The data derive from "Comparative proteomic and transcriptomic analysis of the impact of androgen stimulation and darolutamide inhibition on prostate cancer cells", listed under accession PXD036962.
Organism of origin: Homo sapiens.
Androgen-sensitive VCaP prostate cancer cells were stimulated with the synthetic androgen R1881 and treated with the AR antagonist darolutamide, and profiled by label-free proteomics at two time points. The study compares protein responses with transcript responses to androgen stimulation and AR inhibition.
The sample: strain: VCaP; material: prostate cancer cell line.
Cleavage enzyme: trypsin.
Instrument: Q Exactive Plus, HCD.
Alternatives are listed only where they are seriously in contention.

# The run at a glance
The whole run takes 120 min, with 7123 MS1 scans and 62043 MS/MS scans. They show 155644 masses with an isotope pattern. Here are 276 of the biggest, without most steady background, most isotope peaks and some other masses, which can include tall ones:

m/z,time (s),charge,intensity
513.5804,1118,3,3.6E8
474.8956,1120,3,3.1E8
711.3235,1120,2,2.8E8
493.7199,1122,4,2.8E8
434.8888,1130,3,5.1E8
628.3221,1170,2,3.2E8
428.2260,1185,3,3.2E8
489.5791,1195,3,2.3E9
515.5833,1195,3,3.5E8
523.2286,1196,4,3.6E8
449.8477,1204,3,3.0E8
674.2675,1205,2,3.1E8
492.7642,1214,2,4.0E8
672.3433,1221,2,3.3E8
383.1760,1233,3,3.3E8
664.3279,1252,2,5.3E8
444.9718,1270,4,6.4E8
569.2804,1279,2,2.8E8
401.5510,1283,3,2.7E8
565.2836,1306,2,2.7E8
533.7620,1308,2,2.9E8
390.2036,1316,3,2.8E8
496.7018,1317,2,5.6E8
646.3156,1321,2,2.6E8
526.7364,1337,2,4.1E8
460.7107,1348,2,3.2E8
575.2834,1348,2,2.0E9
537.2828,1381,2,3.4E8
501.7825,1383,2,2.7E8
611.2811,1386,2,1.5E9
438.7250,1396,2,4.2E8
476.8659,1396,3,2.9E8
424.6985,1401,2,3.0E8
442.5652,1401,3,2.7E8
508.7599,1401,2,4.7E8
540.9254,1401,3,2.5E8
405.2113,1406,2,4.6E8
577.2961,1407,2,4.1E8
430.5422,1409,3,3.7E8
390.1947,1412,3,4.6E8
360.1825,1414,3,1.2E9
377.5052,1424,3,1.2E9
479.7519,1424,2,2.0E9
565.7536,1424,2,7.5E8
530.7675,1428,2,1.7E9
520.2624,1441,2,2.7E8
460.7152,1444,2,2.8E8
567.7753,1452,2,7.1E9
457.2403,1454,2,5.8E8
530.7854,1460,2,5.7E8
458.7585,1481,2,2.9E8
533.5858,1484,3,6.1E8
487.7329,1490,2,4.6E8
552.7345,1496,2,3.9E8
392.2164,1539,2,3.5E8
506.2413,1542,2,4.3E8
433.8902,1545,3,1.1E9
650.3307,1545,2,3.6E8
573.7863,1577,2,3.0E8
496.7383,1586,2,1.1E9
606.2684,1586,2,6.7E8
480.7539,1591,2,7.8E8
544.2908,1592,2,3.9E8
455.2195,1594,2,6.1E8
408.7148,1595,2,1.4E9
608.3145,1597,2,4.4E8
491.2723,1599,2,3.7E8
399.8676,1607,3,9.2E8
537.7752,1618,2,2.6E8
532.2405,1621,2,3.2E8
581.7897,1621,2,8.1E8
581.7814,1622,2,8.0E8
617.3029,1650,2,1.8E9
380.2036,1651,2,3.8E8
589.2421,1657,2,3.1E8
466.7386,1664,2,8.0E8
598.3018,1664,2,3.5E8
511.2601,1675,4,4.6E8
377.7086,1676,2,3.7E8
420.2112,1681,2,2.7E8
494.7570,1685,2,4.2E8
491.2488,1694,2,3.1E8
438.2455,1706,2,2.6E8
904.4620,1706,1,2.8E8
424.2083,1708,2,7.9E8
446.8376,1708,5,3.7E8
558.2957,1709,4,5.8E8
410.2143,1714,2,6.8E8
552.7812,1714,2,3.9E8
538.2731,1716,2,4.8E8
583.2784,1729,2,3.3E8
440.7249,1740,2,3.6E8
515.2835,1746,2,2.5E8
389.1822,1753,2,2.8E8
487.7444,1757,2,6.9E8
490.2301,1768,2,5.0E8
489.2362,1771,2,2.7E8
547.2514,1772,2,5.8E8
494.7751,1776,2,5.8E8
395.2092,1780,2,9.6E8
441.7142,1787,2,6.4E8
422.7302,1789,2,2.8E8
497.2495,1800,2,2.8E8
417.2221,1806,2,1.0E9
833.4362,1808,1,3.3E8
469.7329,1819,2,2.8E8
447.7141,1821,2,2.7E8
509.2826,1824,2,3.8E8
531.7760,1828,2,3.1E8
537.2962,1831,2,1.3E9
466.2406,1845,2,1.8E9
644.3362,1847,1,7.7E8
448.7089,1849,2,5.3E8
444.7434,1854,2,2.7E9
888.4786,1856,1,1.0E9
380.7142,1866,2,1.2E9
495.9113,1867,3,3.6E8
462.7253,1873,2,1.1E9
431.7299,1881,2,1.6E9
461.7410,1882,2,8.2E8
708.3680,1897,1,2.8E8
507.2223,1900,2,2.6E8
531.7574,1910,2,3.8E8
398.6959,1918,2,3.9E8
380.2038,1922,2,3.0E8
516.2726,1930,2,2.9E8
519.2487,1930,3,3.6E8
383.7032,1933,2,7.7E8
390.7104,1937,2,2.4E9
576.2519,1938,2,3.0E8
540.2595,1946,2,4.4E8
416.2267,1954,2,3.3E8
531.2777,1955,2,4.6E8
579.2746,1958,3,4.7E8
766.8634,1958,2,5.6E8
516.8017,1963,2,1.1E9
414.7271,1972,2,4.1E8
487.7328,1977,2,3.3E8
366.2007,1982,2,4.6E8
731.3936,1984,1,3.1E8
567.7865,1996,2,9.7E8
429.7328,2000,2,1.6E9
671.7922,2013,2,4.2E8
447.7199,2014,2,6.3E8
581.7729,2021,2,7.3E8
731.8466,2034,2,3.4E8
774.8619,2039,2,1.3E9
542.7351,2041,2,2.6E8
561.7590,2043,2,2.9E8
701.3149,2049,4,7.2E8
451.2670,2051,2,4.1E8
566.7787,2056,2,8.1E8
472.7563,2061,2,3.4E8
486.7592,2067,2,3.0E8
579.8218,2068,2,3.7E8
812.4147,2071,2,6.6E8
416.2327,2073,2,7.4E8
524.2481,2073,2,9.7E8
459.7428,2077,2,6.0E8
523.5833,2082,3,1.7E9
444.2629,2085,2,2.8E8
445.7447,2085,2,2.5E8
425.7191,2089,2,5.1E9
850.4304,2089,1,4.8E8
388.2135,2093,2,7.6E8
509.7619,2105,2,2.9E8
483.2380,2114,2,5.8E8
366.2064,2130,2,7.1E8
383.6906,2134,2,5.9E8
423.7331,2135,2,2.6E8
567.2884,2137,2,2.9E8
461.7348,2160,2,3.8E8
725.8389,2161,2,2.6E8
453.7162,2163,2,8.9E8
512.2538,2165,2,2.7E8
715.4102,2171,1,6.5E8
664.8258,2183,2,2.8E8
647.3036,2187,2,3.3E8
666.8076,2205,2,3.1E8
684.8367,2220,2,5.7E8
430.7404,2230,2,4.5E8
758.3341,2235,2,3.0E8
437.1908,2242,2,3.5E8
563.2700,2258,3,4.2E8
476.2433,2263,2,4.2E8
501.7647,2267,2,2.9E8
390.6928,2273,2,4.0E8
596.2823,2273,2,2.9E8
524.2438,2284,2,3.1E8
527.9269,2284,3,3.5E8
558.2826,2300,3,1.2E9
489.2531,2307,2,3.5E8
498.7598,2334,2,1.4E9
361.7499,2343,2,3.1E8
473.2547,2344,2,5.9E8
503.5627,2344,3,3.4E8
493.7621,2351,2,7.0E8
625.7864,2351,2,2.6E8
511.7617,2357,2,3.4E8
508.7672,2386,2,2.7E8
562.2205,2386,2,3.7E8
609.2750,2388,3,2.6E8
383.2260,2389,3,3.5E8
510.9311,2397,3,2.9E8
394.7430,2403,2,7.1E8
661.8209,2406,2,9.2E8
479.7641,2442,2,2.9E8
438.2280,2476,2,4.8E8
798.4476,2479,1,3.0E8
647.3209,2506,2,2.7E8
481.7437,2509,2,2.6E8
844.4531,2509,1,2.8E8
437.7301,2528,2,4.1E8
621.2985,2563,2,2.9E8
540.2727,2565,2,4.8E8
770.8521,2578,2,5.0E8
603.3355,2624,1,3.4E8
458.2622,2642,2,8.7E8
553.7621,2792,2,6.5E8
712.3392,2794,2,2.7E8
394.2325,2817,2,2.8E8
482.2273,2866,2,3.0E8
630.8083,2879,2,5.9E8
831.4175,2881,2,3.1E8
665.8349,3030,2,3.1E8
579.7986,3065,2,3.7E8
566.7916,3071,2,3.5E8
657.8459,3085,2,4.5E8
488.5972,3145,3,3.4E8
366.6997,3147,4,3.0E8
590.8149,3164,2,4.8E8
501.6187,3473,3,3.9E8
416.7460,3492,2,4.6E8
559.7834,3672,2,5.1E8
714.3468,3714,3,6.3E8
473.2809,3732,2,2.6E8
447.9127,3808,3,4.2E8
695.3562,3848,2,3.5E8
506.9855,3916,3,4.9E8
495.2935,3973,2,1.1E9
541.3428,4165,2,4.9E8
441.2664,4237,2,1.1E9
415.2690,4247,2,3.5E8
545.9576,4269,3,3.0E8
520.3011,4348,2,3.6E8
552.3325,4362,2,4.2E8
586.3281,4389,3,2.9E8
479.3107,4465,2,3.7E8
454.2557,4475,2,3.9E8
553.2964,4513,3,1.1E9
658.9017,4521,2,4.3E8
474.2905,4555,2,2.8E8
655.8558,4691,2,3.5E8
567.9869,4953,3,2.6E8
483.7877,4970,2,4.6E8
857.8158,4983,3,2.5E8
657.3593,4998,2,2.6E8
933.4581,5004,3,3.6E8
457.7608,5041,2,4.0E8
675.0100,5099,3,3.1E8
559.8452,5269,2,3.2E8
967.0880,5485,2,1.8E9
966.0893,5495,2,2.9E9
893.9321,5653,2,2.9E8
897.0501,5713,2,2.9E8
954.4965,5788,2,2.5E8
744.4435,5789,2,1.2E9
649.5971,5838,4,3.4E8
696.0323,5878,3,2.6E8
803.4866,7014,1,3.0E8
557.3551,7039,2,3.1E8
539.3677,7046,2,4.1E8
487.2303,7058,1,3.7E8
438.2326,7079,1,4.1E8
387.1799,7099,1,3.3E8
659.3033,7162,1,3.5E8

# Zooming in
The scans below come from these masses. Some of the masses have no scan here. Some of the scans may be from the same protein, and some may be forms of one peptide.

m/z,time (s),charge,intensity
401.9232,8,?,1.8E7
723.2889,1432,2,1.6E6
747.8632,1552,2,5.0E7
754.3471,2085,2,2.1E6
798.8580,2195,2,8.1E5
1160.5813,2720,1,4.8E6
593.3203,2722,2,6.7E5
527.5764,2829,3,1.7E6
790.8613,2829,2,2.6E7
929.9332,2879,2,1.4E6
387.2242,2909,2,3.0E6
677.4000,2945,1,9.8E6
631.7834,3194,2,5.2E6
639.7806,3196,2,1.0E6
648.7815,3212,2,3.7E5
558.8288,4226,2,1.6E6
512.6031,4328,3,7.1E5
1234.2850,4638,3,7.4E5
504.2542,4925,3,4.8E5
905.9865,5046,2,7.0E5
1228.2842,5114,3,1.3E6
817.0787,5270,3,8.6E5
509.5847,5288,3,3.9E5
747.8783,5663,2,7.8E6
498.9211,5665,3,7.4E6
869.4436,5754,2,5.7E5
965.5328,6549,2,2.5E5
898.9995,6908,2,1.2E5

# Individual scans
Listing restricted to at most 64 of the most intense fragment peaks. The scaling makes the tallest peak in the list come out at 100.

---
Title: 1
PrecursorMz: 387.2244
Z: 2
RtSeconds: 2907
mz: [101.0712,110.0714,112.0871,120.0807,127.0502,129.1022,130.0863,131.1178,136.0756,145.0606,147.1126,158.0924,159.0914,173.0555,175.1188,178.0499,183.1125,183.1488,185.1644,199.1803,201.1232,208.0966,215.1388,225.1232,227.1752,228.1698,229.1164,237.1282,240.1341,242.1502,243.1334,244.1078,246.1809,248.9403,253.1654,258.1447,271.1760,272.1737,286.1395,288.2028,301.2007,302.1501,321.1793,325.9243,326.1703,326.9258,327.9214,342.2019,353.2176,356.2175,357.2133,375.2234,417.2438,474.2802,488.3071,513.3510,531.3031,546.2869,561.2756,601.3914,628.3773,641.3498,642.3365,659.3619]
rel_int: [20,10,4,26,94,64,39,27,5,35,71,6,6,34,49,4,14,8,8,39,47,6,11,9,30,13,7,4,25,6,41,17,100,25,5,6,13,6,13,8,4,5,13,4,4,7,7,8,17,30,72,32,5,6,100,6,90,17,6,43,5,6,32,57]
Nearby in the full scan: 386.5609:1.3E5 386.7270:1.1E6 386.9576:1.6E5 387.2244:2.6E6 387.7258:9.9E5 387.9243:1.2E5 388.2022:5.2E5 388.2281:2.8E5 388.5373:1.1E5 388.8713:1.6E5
Fragment matches:
129.1022 y1-H2O
130.0863 y1-NH3
145.0606 a2
147.1126 y1
173.0555 b2
228.1698 y2-H2O
246.1809 y2
258.1447 a3
286.1395 b3
301.2007 y5²⁺
342.2019 int DLL
356.2175 int LLE
357.2133 y3-H2O
375.2234 y3
488.3071 y4
601.3914 y5
Peptide call: GDLLEVK (firm, 99%)

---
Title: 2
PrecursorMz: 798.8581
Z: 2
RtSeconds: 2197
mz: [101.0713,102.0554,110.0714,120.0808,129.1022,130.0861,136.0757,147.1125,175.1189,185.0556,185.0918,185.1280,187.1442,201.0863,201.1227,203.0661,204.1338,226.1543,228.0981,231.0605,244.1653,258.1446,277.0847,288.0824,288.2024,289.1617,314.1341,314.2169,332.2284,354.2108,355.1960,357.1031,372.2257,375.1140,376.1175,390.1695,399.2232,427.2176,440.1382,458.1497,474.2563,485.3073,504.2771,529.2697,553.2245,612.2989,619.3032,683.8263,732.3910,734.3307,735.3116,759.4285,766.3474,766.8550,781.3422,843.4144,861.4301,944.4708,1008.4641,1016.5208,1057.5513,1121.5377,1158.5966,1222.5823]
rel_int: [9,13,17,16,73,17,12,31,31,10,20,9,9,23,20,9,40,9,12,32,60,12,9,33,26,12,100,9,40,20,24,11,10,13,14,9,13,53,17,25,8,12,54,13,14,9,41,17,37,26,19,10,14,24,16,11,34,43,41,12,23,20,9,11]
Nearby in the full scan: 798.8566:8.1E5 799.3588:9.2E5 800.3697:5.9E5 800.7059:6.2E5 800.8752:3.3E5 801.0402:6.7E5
Fragment matches:
102.0554 E immonium
129.1022 y1-H2O
130.0861 y1-NH3
147.1125 y1
203.0661 a2
204.1338 y2
231.0605 b2
288.0824 b3
314.2169 y3-H2O
332.2284 y3
357.1031 b4-H2O
375.1140 b4
390.1695 int LM(ox)E
458.1497 b5-H2O
504.2771 y5
619.3032 y6
683.8263 y13²⁺
732.3910 y7
766.8550 parent-CH4SO²⁺
843.4144 y8-H2O
861.4301 y8
944.4708 y9-CH4SO
1008.4641 y9
1057.5513 y10-CH4SO
1121.5377 y10
1158.5966 y11-CH4SO
Peptide call: DDGSTLM(ox)EIDGDKGK (firm, 99%)

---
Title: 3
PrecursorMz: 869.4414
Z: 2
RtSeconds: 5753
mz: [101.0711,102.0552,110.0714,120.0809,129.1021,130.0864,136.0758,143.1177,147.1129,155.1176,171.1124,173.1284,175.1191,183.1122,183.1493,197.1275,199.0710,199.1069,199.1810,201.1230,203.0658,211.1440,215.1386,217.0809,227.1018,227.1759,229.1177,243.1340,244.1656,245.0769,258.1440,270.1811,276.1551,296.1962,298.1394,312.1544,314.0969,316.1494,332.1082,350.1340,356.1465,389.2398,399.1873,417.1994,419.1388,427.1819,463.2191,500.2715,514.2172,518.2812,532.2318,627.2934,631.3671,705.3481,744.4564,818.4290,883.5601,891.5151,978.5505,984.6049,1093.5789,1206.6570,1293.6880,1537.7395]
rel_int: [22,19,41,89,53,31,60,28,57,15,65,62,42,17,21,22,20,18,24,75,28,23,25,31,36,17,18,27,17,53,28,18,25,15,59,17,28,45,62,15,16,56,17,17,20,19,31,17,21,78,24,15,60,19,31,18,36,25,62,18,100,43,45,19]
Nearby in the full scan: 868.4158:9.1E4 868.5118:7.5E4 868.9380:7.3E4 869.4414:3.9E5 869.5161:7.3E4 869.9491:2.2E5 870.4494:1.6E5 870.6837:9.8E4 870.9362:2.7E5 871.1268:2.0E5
Fragment matches:
102.0552 E immonium
120.0809 F immonium
129.1021 y1-H2O
130.0864 y1-NH3
147.1129 y1
173.1284 a2
183.1122 b2-H2O
199.0710 int ES-H2O
199.1810 int LI-CO
201.1230 b2
203.0658 int SD
215.1386 int IE-CO
217.0809 int ES
227.1759 int LI
229.1177 int LD
243.1340 int IE
245.0769 int DE
258.1440 y2-H2O
276.1551 y2
298.1394 b3-H2O
314.0969 int SDE-H2O
316.1494 b3
332.1082 int SDE
350.1340 int DSF
389.2398 y3
419.1388 int SDES
427.1819 b4-H2O
463.2191 int LDSF
500.2715 y4-H2O
514.2172 b5-H2O
518.2812 y4
532.2318 b5
627.2934 b6-H2O
631.3671 y5
744.4564 y6
891.5151 y7
978.5505 y8
1093.5789 y9
1206.6570 y10
1293.6880 y11
1537.7395 y13
Peptide call: LSDESLDSFLIELEK (firm, 99%)

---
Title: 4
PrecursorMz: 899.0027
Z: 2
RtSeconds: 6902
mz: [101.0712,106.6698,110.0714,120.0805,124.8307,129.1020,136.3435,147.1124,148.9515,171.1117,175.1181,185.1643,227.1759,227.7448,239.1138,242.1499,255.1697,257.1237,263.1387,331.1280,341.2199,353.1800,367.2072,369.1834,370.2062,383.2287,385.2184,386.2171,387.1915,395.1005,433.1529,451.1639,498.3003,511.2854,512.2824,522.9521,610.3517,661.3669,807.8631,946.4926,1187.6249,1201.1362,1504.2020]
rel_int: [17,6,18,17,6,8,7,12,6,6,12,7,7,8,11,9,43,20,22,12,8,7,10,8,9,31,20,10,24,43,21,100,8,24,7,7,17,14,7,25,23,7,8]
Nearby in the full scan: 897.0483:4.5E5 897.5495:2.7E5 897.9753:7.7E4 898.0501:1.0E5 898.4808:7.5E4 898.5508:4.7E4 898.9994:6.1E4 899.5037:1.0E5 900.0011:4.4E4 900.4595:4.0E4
Fragment matches:
101.0712 Q immonium
110.0714 H immonium
129.1020 y1-H2O
147.1124 y1
227.1759 a2
255.1697 b2
341.2199 int QVL
367.2072 y3-H2O
370.2062 int IQQ
383.2287 b3
385.2184 y3
498.3003 y4
511.2854 b4
610.3517 b5
661.3669 y5
946.4926 y8
1187.6249 y10
Peptide call: (fo)-IIQQVLQGLDYLHTK (good, 85%)

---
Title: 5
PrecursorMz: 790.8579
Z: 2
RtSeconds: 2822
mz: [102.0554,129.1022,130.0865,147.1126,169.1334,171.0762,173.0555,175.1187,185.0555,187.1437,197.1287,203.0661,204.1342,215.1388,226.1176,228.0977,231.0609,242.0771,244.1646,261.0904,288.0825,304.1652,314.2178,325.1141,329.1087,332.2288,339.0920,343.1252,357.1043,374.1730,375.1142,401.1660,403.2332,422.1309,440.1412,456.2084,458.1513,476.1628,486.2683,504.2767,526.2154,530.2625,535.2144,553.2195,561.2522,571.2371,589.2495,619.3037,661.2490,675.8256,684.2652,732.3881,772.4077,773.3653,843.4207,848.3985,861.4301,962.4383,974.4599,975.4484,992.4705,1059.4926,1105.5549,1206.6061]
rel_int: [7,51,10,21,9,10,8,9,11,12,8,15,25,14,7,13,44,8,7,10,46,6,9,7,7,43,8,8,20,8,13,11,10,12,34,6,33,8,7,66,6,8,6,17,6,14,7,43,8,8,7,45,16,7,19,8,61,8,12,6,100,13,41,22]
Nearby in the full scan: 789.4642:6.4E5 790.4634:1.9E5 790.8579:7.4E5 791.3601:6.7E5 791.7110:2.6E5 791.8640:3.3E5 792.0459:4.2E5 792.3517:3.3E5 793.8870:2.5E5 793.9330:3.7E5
Relative to scan 2, this peptide measures about 16.00 Da lighter. The peaks in common include scan 2's b4, y1, y2, y3, y5, y6, y7 and y8. Moved by the same mass, divided by the ion's charge: scan 2's y9 to 992.4705, y10 to 1105.5549, y13²⁺ to 675.8256.
Fragment matches:
102.0554 E immonium
129.1022 y1-H2O
130.0865 y1-NH3
147.1126 y1
173.0555 int DG
187.1437 int TL-CO
197.1287 int TL-H2O
203.0661 a2
204.1342 y2
215.1388 int TL
231.0609 b2
261.0904 int ME
288.0825 b3
314.2178 y3-H2O
332.2288 y3
357.1043 b4-H2O
374.1730 int LME
375.1142 b4
401.1660 int IDGD
458.1513 b5-H2O
476.1628 b5
486.2683 y5-H2O
504.2767 y5
561.2522 a6
571.2371 b6-H2O
589.2495 b6
619.3037 y6
675.8256 y13²⁺
732.3881 y7
843.4207 y8-H2O
861.4301 y8
974.4599 y9-H2O
975.4484 y9-NH3
992.4705 y9
1105.5549 y10
1206.6061 y11
Peptide call: DDGSTLMEIDGDKGK (firm, 99%)

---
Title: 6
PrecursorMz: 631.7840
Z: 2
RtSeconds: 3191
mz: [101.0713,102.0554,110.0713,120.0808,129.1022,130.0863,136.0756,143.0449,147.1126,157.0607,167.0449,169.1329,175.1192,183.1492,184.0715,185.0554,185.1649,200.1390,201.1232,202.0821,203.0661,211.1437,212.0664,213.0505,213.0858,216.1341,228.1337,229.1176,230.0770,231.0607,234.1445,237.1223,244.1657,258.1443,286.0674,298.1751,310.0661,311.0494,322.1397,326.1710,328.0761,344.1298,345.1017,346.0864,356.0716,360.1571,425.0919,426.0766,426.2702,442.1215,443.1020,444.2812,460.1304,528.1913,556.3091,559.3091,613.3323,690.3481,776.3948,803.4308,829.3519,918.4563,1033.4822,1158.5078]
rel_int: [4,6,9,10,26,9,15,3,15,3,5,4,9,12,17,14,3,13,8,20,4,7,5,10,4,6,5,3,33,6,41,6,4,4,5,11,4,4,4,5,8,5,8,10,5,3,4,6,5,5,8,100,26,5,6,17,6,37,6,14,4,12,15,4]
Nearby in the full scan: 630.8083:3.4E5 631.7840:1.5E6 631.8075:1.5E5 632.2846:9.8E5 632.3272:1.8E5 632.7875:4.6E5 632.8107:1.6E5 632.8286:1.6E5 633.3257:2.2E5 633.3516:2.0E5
Fragment matches:
129.1022 y1-H2O
130.0863 y1-NH3
147.1126 y1
183.1492 int PI-CO
201.1232 int IS
202.0821 a2
203.0661 int DD-CO
211.1437 int PI
212.0664 b2-H2O
213.0505 b2-NH3
213.0858 int DP
216.1341 y2-H2O
229.1176 int DI
230.0770 b2
231.0607 int DD
234.1445 y2
298.1751 int PIS
326.1710 int DPI
328.0761 b3-NH3
344.1298 int MDP
345.1017 b3
346.0864 int DDD
360.1571 int DIM
426.2702 y4-H2O
442.1215 b4-H2O
443.1020 b4-NH3
444.2812 y4
460.1304 b4
559.3091 y5
690.3481 y6
803.4308 y7
918.4563 y8
1033.4822 y9
Peptide call: NDDDIMDPISK (firm, 99%)

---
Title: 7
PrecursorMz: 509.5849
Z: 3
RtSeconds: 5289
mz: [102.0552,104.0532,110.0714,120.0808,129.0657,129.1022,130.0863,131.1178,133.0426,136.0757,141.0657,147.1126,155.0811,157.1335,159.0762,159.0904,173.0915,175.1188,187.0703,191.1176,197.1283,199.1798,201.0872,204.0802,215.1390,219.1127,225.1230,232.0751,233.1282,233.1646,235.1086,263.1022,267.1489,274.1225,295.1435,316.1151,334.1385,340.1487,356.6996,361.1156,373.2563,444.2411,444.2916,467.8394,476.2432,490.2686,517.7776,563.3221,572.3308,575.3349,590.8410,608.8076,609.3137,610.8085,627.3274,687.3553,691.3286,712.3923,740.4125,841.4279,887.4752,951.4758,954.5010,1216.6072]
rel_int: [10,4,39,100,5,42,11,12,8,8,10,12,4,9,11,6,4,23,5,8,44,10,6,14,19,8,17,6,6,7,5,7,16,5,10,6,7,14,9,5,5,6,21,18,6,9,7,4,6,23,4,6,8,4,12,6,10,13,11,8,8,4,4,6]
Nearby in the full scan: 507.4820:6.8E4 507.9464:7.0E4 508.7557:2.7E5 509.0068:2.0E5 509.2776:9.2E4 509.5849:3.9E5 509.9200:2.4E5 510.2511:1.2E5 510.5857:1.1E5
Fragment matches:
102.0552 a1
104.0532 M immonium
110.0714 H immonium
120.0808 F immonium
129.1022 y1-H2O
130.0863 y1-NH3
147.1126 y1
215.1390 a2
225.1230 b2-H2O
334.1385 int DAF
340.1487 b3-H2O
444.2411 y7-CH4SO²⁺
476.2432 y7²⁺
490.2686 y4-CH4SO
627.3274 y5-CH4SO
691.3286 y5
740.4125 y6-CH4SO
887.4752 y7-CH4SO
951.4758 y7
Peptide call: ELDAFFLHM(ox)LM(ox)K (good, 90%)

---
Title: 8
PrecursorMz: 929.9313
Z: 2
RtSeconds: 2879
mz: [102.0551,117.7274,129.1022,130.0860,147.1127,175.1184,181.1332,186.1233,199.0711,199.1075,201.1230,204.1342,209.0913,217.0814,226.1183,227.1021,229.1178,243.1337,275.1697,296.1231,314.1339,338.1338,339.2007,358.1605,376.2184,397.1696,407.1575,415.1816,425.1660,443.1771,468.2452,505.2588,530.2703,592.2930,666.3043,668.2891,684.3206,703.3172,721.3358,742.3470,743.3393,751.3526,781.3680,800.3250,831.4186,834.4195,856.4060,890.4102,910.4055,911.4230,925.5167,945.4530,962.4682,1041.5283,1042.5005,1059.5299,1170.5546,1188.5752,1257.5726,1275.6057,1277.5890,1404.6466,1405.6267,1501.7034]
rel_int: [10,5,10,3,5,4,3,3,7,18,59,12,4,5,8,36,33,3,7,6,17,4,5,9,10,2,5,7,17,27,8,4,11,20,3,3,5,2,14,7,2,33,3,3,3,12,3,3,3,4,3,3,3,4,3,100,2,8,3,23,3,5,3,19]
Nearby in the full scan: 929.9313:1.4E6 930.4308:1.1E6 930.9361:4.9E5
Fragment matches:
102.0551 E immonium
129.1022 y1-H2O
130.0860 y1-NH3
147.1127 y1
186.1233 y2-H2O
199.0711 int ES-H2O
199.1075 int EP-CO
201.1230 a2
204.1342 y2
209.0913 int EP-H2O
217.0814 int ES
226.1183 int PQ
227.1021 int EP
229.1178 b2
243.1337 int LE
275.1697 y3
296.1231 int PES-H2O
314.1339 int PES
339.2007 int PQL
358.1605 b3
376.2184 y4
443.1771 int EPES
468.2452 int EPQL
505.2588 y5
530.2703 y10²⁺
592.2930 y6
668.2891 int PESEPQ
684.3206 int PQLESE
721.3358 y7
742.3470 y14-H2O²⁺
751.3526 y14²⁺
800.3250 b7
834.4195 y8
945.4530 y9-NH3
1041.5283 y10-H2O
1042.5005 y10-NH3
1059.5299 y10
1170.5546 y11-H2O
1188.5752 y11
1275.6057 y12
1404.6466 y13
1501.7034 y14
Peptide call: DLEPESEPQLESETAGK (firm, 99%)

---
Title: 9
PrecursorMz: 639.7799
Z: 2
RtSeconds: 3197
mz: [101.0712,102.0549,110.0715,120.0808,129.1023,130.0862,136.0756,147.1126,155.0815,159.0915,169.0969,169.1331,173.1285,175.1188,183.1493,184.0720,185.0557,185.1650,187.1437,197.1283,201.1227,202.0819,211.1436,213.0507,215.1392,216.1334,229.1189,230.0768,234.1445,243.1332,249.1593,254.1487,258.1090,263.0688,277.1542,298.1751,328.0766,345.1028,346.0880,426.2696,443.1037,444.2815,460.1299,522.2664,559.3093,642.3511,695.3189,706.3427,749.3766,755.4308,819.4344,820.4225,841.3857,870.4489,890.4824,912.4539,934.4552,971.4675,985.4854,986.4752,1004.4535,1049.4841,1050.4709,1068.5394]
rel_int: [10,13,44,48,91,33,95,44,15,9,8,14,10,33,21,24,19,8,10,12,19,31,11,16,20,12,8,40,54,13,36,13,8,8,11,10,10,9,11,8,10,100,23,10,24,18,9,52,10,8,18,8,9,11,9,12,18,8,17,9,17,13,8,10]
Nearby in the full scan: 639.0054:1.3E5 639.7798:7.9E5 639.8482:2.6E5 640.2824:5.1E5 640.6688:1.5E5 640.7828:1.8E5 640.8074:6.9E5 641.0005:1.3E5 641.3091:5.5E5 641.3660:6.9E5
Relative to scan 6, the neutral mass is about 15.99 Da heavier. Shared peaks include that scan's b2, b3, b4, y1, y2, y4 and y5. Moved by the same mass: that scan's y6 to 706.3427, y7 to 819.4344, y8 to 934.4552, y9 to 1049.4841.
Fragment matches:
129.1023 y1-H2O
130.0862 y1-NH3
147.1126 y1
202.0819 a2
213.0507 b2-NH3
216.1334 y2-H2O
230.0768 b2
234.1445 y2
298.1751 int PIS
328.0766 b3-NH3
345.1028 b3
346.0880 int DDD
426.2696 y4-H2O
443.1037 b4-NH3
444.2815 y4
460.1299 b4
559.3093 y5
706.3427 y6
755.4308 y7-CH4SO
819.4344 y7
934.4552 y8
985.4854 y9-CH4SO
1049.4841 y9
Peptide call: NDDDIM(ox)DPISK (firm, 99%)

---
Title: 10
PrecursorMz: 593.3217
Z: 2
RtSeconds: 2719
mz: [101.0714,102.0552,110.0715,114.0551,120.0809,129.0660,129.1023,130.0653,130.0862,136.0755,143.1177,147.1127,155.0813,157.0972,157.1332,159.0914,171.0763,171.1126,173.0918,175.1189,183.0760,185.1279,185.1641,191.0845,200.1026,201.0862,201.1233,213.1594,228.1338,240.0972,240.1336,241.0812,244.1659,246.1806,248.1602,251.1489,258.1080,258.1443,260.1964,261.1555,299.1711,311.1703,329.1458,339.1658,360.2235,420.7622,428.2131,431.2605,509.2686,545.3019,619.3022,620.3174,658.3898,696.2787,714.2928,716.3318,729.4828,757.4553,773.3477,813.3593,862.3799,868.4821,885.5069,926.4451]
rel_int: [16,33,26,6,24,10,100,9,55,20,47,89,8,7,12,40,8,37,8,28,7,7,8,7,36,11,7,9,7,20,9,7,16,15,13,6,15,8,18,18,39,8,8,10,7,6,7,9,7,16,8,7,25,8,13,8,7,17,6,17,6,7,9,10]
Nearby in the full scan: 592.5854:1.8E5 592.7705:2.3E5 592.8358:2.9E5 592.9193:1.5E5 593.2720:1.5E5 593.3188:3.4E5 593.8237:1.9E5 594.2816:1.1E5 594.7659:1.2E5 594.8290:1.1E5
Fragment matches:
102.0552 a1
129.1023 y1-H2O
130.0862 y1-NH3
147.1127 y1
260.1964 y2
420.7622 y7²⁺
696.2787 b6-H2O
714.2928 b6
729.4828 y6
813.3593 b7
926.4451 b8
Peptide call: ESEE(-h2o)KEVLLK (tentative, 60%); or ES(-h2o)EEKEVLLK (speculative, 10%); or E(-h2o)SEEKEVLLK (speculative, 5%); or ESE(-h2o)EKEVLLK (speculative, 5%)
The peaks do not settle the modification site.

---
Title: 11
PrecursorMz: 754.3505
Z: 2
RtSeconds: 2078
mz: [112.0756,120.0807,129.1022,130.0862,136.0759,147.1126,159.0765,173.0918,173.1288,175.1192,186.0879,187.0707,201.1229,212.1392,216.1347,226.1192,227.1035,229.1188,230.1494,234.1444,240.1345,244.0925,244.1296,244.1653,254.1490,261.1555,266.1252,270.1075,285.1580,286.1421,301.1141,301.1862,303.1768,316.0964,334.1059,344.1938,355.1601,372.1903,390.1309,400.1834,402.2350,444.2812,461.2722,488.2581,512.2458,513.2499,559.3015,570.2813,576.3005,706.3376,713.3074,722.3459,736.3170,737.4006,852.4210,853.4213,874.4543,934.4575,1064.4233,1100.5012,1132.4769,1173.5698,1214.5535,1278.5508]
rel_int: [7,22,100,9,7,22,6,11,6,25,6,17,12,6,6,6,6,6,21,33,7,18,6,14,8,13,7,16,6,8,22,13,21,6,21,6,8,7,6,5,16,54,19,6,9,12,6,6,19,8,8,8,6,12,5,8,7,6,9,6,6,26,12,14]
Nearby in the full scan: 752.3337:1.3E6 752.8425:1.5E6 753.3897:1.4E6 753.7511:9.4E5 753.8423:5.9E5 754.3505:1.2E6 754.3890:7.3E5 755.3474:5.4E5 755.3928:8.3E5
Against scan 9, this peptide measures about 229.14 Da heavier. Recurring here: scan 9's y1, y2, y4, y5, y6 and y8.
Fragment matches:
129.1022 y1-H2O
130.0862 y1-NH3
147.1126 y1
212.1392 b2-H2O
216.1347 y2-H2O
230.1494 b2
234.1444 y2
344.1938 b3
444.2812 y4
559.3015 y5
706.3376 y6
722.3459 parent-CH4SO²⁺
934.4575 y8
1064.4233 b9
1214.5535 y11-CH4SO
1278.5508 y11
Peptide call: TKNDDDIM(ox)DPISK (firm, 99%)

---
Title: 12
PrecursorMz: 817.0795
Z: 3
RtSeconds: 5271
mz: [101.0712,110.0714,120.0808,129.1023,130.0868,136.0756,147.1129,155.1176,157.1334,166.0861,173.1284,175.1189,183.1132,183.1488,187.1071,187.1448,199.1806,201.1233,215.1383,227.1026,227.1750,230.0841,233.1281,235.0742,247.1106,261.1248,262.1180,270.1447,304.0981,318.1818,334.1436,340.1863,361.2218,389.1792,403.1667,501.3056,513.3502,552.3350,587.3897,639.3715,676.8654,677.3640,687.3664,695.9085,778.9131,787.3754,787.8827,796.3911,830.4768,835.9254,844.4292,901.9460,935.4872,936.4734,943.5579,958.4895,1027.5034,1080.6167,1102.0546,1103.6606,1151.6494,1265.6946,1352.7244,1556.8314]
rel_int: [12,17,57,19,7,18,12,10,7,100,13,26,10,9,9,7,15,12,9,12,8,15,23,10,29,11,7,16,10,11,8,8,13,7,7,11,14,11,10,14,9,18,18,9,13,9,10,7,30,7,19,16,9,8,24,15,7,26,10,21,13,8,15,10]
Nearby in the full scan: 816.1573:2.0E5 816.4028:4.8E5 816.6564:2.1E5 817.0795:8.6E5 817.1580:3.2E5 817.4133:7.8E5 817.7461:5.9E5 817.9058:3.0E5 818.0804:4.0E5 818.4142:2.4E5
Fragment matches:
110.0714 H immonium
120.0808 F immonium
175.1189 y1
183.1132 b2-CH4SO
247.1106 b2
270.1447 b3-CH4SO
304.0981 int DMG
334.1436 b3
361.2218 y3
403.1667 b4-H2O
587.3897 y5
676.8654 y12²⁺
778.9131 y14²⁺
830.4768 y7
835.9254 y15-NH3²⁺
844.4292 y15²⁺
901.9460 y16²⁺
943.5579 y8
958.4895 y17²⁺
1080.6167 y9
1102.0546 y20²⁺
1151.6494 y10
1265.6946 y11
1352.7244 y12
1556.8314 y14
Peptide call: VM(ox)SSLLDMGFSNAHINELLSVR (firm, 99%)

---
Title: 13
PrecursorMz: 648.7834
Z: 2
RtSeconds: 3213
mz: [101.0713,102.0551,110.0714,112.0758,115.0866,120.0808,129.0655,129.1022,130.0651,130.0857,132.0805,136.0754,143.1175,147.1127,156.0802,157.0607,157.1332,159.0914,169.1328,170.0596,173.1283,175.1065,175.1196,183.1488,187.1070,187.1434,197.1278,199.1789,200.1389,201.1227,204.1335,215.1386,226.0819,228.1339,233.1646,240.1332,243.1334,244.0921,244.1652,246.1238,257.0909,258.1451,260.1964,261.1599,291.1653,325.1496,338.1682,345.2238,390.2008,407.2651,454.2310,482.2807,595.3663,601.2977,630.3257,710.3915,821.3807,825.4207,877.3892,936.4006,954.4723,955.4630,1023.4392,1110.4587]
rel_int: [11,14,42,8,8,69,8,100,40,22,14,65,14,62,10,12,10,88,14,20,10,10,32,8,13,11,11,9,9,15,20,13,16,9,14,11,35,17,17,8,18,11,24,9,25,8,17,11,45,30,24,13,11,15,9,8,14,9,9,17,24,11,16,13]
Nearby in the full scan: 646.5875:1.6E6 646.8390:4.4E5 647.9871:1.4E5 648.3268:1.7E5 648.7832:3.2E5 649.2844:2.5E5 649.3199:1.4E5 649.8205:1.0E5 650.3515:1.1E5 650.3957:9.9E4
Fragment matches:
120.0808 F immonium
129.1022 y1-H2O
130.0857 y1-NH3
136.0754 Y immonium
147.1127 y1
159.0914 W immonium
187.1070 y2-NH3
204.1335 y2
246.1238 a2
291.1653 y3
454.2310 y4
601.2977 y5
821.3807 y7
936.4006 y8
1023.4392 y9
Peptide call: WSSN(deam)GYFYSGK (firm, 99%)

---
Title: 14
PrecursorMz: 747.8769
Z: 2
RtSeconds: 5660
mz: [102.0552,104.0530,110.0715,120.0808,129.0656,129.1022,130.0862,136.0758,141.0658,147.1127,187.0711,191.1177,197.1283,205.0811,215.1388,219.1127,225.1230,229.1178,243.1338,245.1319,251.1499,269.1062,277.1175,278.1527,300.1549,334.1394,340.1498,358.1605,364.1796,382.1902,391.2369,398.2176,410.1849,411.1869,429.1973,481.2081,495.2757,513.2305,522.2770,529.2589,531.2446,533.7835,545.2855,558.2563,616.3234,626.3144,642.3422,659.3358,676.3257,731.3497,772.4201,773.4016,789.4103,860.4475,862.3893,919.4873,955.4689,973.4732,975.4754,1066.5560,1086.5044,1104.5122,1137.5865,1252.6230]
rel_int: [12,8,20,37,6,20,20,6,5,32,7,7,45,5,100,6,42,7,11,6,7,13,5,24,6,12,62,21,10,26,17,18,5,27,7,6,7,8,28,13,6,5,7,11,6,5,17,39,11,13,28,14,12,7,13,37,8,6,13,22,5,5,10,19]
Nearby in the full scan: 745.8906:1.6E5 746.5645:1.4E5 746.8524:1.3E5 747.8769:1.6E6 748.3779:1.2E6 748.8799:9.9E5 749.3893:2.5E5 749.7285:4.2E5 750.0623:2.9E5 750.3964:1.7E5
Compared with scan 7, this peptide measures about 31.99 Da lighter. Shared peaks include that scan's y1. Shifted by that mass: that scan's y5 to 659.3358, y7 to 919.4873.
Fragment matches:
102.0552 a1
104.0530 M immonium
110.0715 H immonium
120.0808 F immonium
129.1022 y1-H2O
130.0862 y1-NH3
147.1127 y1
187.0711 int DA
191.1177 int AF-CO
215.1388 a2
219.1127 int AF
225.1230 b2-H2O
229.1178 int LD
243.1338 b2
245.1319 int ML
251.1499 int LH
269.1062 int HM
278.1527 y2
300.1549 int LDA
334.1394 int DAF
340.1498 b3-H2O
358.1605 b3
382.1902 int LHM
391.2369 y3
398.2176 int FLH
411.1869 b4-H2O
429.1973 b4
481.2081 int DAFF
495.2757 int LHML
513.2305 int HMLM
522.2770 y4
529.2589 int FLHM
533.7835 y8²⁺
545.2855 int FFLH
558.2563 b5-H2O
659.3358 y5
772.4201 y6
919.4873 y7
955.4689 b8-H2O
973.4732 b8
1066.5560 y8
1086.5044 b9-H2O
1104.5122 b9
1137.5865 y9
1252.6230 y10
Peptide call: ELDAFFLHMLMK (firm, 99%)

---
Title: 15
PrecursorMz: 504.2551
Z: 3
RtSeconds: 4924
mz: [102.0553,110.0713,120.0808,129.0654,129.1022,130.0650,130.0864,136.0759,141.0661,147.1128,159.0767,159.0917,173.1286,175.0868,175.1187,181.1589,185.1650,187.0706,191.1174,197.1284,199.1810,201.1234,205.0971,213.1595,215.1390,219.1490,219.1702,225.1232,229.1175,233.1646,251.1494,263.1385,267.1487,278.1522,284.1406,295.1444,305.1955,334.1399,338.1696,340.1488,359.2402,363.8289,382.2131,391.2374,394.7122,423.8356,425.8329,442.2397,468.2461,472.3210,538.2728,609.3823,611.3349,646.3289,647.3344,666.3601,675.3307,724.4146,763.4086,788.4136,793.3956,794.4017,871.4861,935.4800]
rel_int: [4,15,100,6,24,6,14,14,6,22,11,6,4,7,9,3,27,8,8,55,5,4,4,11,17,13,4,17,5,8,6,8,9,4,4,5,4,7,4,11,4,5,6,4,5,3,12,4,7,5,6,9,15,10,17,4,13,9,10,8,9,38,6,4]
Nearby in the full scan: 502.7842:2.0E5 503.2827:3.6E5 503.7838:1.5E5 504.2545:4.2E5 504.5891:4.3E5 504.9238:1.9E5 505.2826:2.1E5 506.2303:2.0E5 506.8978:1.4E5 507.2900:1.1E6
Compared with scan 7, the neutral mass is about 15.99 Da lighter. The peaks in common include that scan's y1. Moved by the same mass, divided by the ion's charge: scan 7's y5 to 675.3307, y7 to 935.4800, y7²⁺ to 468.2461.
Fragment matches:
102.0553 a1
110.0713 H immonium
120.0808 F immonium
129.1022 y1-H2O
130.0864 y1-NH3
147.1128 y1
215.1390 a2
225.1232 b2-H2O
278.1522 y2
334.1399 int DAF
338.1696 y5²⁺
340.1488 b3-H2O
391.2374 y3
394.7122 y6²⁺
468.2461 y7²⁺
538.2728 y4
611.3349 y5-CH4SO
675.3307 y5
724.4146 y6-CH4SO
788.4136 y6
871.4861 y7-CH4SO
935.4800 y7
Peptide call: ELDAFFLHM(ox)LMK (firm, 98%)

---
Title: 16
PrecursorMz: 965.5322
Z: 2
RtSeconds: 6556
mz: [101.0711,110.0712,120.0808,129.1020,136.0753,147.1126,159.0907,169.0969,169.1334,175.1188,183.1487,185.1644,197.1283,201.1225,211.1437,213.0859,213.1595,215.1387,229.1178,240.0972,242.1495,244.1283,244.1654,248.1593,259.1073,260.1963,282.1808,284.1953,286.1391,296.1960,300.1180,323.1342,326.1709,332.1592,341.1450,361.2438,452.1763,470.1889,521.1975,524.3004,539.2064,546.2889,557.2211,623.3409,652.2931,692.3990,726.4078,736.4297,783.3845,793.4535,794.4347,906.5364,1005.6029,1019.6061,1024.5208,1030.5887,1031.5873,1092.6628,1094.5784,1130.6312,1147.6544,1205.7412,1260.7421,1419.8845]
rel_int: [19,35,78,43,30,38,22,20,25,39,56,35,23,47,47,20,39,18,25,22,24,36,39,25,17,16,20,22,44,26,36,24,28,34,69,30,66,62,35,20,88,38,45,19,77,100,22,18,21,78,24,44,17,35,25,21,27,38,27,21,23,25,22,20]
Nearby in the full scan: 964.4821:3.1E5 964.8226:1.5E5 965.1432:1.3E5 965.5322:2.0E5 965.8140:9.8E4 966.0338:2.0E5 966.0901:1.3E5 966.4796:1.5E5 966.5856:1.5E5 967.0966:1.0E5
Fragment matches:
101.0711 Q immonium
129.1020 y1-H2O
136.0753 Y immonium
147.1126 y1
169.0969 int PA
197.1283 int LT-H2O
201.1225 int SL
215.1387 int LT
240.0972 b2
242.1495 int LQ
248.1593 y2
323.1342 b3-H2O
332.1592 int PAY
341.1450 b3
361.2438 y3
452.1763 b4-H2O
470.1889 b4
524.3004 y4
539.2064 b5-H2O
546.2889 int PAYIT
557.2211 b5
652.2931 b6-H2O
692.3990 y6
783.3845 b7
793.4535 y7
906.5364 y8
1019.6061 y9
1024.5208 b9
1130.6312 y10-NH3
1147.6544 y10
1260.7421 y11
Peptide call: (pyro)-QQTESLLQLLTPAYITK (firm, 99%)

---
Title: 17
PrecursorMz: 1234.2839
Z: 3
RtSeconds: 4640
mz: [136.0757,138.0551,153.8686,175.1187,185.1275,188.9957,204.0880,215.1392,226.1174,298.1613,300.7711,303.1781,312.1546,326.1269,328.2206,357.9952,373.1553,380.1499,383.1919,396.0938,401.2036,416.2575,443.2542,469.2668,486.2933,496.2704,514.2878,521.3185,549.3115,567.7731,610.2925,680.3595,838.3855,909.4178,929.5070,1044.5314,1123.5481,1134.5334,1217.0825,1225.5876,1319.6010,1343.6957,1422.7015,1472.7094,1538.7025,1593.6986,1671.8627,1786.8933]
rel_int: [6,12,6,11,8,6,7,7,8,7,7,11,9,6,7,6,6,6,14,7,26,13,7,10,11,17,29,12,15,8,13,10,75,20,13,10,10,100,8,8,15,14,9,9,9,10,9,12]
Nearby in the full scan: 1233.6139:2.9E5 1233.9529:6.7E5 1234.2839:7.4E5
Fragment matches:
136.0757 Y immonium
175.1187 y1
185.1275 b2
215.1392 int TL
226.1174 int QP
303.1781 y2
328.2206 int TLI
373.1553 int PMGS
383.1919 b4-H2O
401.2036 b4
486.2933 a5
496.2704 b5-H2O
514.2878 b5
567.7731 y10²⁺
610.2925 y5
838.3855 y7
909.4178 y8
1044.5314 b21-NH3²⁺
1134.5334 y10
1319.6010 y12
1422.7015 b28-NH3²⁺
1472.7094 y28²⁺
Peptide call: ALDTLIQSGPALSHLVSQTTAQM(ox)GQPQAPMGSYQR picked at isotope +2 (good, 85%)

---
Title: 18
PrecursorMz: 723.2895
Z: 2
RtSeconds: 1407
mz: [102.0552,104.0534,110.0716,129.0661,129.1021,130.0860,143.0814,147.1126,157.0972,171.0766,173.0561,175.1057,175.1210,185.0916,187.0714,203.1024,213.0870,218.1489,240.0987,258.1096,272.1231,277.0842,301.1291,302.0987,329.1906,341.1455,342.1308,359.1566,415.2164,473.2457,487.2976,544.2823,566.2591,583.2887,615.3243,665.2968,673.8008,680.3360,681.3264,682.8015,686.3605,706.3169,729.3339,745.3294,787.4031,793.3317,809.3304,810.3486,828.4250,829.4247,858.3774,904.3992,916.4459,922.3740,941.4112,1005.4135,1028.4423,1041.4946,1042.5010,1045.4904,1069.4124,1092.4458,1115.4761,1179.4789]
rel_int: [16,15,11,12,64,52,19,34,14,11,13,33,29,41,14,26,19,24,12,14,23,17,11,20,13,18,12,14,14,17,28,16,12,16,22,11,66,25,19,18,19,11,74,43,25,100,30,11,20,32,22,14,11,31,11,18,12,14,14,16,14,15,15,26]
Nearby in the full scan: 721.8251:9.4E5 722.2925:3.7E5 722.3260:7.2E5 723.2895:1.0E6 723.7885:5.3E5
Fragment matches:
102.0552 E immonium
104.0534 M immonium
175.1057 a2
175.1210 y1
185.0916 b2-H2O
203.1024 b2
272.1231 b3-H2O
341.1455 int EPN
359.1566 b4-H2O
729.3339 y6-CH4SO
793.3317 y6
858.3774 y7-CH4SO
922.3740 y7
1005.4135 y8-CH4SO
1069.4124 y8
1092.4458 y9-CH4SO
1179.4789 y10-CH4SO
Peptide call: TTSSM(ox)EPNEM(ox)MR (tentative, 50%); or TTSSM(ox)EPNEMM(ox)R (tentative, 40%)
The peaks do not settle the modification site.

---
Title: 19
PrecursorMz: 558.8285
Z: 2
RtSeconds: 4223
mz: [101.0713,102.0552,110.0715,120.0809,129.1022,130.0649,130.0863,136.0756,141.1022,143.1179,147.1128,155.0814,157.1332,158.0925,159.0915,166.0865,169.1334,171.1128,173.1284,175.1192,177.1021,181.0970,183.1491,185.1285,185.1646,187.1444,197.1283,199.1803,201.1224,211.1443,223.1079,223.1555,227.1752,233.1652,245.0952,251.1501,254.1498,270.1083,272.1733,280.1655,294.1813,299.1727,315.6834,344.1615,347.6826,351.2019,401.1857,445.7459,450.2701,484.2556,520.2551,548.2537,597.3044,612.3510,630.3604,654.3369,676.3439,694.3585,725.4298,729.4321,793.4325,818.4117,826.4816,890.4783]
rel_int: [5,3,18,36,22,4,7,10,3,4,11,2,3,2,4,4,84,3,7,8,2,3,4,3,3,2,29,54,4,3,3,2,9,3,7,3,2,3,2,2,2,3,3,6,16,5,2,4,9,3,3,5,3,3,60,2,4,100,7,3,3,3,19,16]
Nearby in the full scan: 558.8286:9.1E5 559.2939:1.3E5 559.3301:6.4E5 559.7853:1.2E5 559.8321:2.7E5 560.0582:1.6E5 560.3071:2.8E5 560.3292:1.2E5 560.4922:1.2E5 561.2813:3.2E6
Fragment matches:
120.0809 F immonium
129.1022 y1-H2O
130.0863 y1-NH3
147.1128 y1
169.1334 int PV-CO
183.1491 int IP-CO
197.1283 int PV
199.1803 a2
211.1443 int IP
227.1752 b2
245.0952 int PM(ox)
294.1813 y2
315.6834 y6-CH4SO²⁺
344.1615 int VPM(ox)
347.6826 y6²⁺
351.2019 y3
401.1857 int PM(ox)VG
445.7459 y8²⁺
450.2701 y4
548.2537 int PM(ox)VGF
597.3044 y5
630.3604 y6-CH4SO
694.3585 y6
729.4321 y7-CH4SO
793.4325 y7
826.4816 y8-CH4SO
890.4783 y8
Peptide call: LIPVPM(ox)VGFK (firm, 99%)

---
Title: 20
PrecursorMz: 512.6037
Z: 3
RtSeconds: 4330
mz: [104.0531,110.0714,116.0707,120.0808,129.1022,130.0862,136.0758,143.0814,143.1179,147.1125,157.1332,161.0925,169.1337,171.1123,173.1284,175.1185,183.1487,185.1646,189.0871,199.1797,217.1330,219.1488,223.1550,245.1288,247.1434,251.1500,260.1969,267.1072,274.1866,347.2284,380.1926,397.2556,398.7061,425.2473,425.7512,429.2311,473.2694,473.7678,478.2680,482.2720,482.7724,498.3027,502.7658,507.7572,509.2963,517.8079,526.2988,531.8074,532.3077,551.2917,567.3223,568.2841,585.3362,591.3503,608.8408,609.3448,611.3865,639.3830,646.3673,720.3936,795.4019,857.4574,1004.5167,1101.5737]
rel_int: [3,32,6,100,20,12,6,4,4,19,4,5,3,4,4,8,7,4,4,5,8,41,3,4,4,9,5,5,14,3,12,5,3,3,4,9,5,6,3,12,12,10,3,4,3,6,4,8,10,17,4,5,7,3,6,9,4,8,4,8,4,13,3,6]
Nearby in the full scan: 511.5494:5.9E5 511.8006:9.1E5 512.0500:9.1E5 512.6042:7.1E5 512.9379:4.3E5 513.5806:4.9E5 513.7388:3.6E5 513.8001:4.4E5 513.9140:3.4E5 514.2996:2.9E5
Fragment matches:
104.0531 M immonium
110.0714 H immonium
120.0808 F immonium
129.1022 y1-H2O
130.0862 y1-NH3
147.1125 y1
161.0925 int ST-CO
189.0871 int ST
217.1330 int PF-CO
219.1488 a2
245.1288 int PF
247.1434 b2
260.1969 y2
267.1072 int HE
347.2284 y3
380.1926 int HEI
429.2311 y7²⁺
478.2680 y4
502.7658 y8²⁺
551.2917 y9²⁺
591.3503 y5
720.3936 y6
857.4574 y7
1004.5167 y8
1101.5737 y9
Peptide call: FVSTPFHEIMSLK (firm, 99%)

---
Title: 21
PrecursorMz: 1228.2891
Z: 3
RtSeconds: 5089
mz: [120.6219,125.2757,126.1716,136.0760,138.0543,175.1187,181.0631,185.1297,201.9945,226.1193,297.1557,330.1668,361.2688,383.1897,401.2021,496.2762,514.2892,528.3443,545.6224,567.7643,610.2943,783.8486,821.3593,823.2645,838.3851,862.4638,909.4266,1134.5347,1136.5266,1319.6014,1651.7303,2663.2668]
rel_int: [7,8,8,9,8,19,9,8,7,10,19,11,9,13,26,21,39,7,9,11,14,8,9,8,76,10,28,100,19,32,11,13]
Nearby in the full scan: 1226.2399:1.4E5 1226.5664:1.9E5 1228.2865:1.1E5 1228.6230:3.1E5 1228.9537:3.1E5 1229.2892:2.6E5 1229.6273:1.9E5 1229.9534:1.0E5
Fragment matches:
136.0760 Y immonium
175.1187 y1
185.1297 b2
226.1193 int QP
297.1557 int PQA
330.1668 int LDT
383.1897 b4-H2O
401.2021 b4
496.2762 b5-H2O
514.2892 b5
567.7643 y10²⁺
610.2943 y5
821.3593 y7-NH3
838.3851 y7
909.4266 y8
1134.5347 y10
1319.6014 y12
Peptide call: ALDTLIQSGPALSHLVSQTTAQMGQPQAPMGSYQR (good, 90%)

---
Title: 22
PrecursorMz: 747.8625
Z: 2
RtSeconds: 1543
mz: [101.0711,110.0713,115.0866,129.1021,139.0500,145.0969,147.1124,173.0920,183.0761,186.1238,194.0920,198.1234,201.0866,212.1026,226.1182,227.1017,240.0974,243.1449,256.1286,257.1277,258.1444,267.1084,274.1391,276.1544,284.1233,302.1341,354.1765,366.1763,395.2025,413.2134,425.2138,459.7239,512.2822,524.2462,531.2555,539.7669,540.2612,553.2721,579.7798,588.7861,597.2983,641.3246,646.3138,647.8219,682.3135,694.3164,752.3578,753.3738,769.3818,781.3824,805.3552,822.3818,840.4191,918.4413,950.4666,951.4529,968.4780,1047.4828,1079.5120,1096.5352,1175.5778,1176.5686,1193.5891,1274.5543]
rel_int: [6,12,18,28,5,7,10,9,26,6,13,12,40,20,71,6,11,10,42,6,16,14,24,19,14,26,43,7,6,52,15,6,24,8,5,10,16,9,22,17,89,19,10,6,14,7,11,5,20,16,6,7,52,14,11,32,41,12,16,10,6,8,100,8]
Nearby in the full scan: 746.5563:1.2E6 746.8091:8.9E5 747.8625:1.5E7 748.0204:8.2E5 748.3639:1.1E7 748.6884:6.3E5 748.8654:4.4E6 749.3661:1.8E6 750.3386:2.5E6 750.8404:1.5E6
Fragment matches:
101.0711 Q immonium
110.0713 H immonium
129.1021 y1-H2O
147.1124 y1
173.0920 a2
183.0761 b2-H2O
198.1234 int PQ-CO
201.0866 b2
226.1182 int PQ
258.1444 y2-H2O
267.1084 int HE
274.1391 a3
276.1544 y2
284.1233 b3-H2O
302.1341 b3
354.1765 int PQQ
366.1763 int EVH
395.2025 y3-H2O
413.2134 y3
425.2138 int PQQA
512.2822 y4
539.7669 y9-H2O²⁺
540.2612 y9-NH3²⁺
553.2721 int PQQAQ
588.7861 y10-NH3²⁺
597.2983 y10²⁺
641.3246 y5
647.8219 y11²⁺
682.3135 int PQQAQE
752.3578 y6-NH3
769.3818 y6
840.4191 y7
950.4666 y8-H2O
951.4529 y8-NH3
968.4780 y8
1079.5120 y9-NH3
1096.5352 y9
1175.5778 y10-H2O
1176.5686 y10-NH3
1193.5891 y10
Peptide call: (fo)-TATPQQAQEVHEK (good, 85%)

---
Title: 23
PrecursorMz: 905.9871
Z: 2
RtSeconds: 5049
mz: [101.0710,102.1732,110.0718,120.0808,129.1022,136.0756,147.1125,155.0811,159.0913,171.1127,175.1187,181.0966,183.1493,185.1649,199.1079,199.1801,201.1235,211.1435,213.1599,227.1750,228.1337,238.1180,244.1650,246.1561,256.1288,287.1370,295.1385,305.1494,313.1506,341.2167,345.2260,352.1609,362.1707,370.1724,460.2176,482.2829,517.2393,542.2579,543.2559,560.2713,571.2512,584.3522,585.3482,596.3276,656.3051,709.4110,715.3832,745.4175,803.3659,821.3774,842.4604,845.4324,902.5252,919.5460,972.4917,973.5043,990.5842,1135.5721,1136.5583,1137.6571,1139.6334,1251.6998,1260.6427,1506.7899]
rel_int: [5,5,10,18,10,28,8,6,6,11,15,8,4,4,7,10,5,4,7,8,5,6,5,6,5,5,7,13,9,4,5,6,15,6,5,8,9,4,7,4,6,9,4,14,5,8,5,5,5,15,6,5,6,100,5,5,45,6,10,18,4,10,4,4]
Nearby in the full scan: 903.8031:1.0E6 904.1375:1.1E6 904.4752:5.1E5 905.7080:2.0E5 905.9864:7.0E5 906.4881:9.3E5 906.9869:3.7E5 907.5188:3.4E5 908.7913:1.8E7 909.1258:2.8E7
Fragment matches:
110.0718 H immonium
120.0808 F immonium
136.0756 Y immonium
155.0811 int GP
171.1127 int VA
175.1187 y1
181.0966 int PT-H2O
183.1493 int PI-CO
199.1079 int PT
199.1801 int II-CO
211.1435 int PI
227.1750 int II
228.1337 int IN
238.1180 int GPT-H2O
246.1561 y2
256.1288 int GPT
287.1370 b2-H2O
295.1385 int PTN-H2O
305.1494 b2
313.1506 int PTN
341.2167 int IIN
345.2260 y3
362.1707 b3
370.1724 int GPTN
460.2176 int PTNF
482.2829 y4
542.2579 b5-H2O
560.2713 b5
596.3276 y5
656.3051 b6-H2O
709.4110 y6
803.3659 b7-H2O
821.3774 b7
902.5252 y8-NH3
919.5460 y8
990.5842 y9
1137.6571 y10
1251.6998 y11
Peptide call: (fo)-LYGPTNFAPIINHVAR (good, 85%)

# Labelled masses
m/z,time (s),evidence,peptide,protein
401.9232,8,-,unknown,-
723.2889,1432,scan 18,TTSSM(ox)EPNEM(ox)MR (site uncertain),MARK2
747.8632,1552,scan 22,(fo)-TATPQQAQEVHEK,TPI1
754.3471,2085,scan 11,TKNDDDIM(ox)DPISK,PPP4R3A
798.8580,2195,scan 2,DDGSTLM(ox)EIDGDKGK,ACTL6A
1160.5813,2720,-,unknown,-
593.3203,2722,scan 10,ESEE(-h2o)KEVLLK (uncertain),"PPP4R3A, if the peptide is right"
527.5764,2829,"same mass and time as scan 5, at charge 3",DDGSTLMEIDGDKGK,ACTL6A
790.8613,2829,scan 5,DDGSTLMEIDGDKGK,ACTL6A
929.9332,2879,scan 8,DLEPESEPQLESETAGK,EPS8L1
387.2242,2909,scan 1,GDLLEVK,NAA25
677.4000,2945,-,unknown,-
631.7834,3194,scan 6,NDDDIMDPISK,PPP4R3A
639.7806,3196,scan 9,NDDDIM(ox)DPISK,PPP4R3A
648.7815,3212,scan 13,WSSN(deam)GYFYSGK,TP53BP1
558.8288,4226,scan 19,LIPVPM(ox)VGFK,NUP54
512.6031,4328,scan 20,FVSTPFHEIMSLK,BUB1B
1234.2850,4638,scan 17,ALDTLIQSGPALSHLVSQTTAQM(ox)GQPQAPMGSYQR picked at isotope +2,NCOA5
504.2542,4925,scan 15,ELDAFFLHM(ox)LMK,SCGN
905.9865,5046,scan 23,(fo)-LYGPTNFAPIINHVAR,CPNE1
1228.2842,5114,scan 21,ALDTLIQSGPALSHLVSQTTAQMGQPQAPMGSYQR,NCOA5
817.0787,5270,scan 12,VM(ox)SSLLDMGFSNAHINELLSVR,MTERF4
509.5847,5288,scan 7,ELDAFFLHM(ox)LM(ox)K,SCGN
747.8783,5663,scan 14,ELDAFFLHMLMK,SCGN
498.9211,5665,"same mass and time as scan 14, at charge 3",ELDAFFLHMLMK,SCGN
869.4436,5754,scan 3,LSDESLDSFLIELEK,FAM91A1
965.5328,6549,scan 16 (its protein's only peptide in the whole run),(pyro)-QQTESLLQLLTPAYITK,SENP8 (rests on one peptide)
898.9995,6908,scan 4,(fo)-IIQQVLQGLDYLHTK,SRPK1

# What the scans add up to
- Scans 6, 9 and 11: 2 peptides of Serine/threonine-protein phosphatase 4 regulatory subunit 3A (PPP4R3A, Q6IN85). These scans cover residues 703-715 of its 833 residues. Scan 10 may belong here too.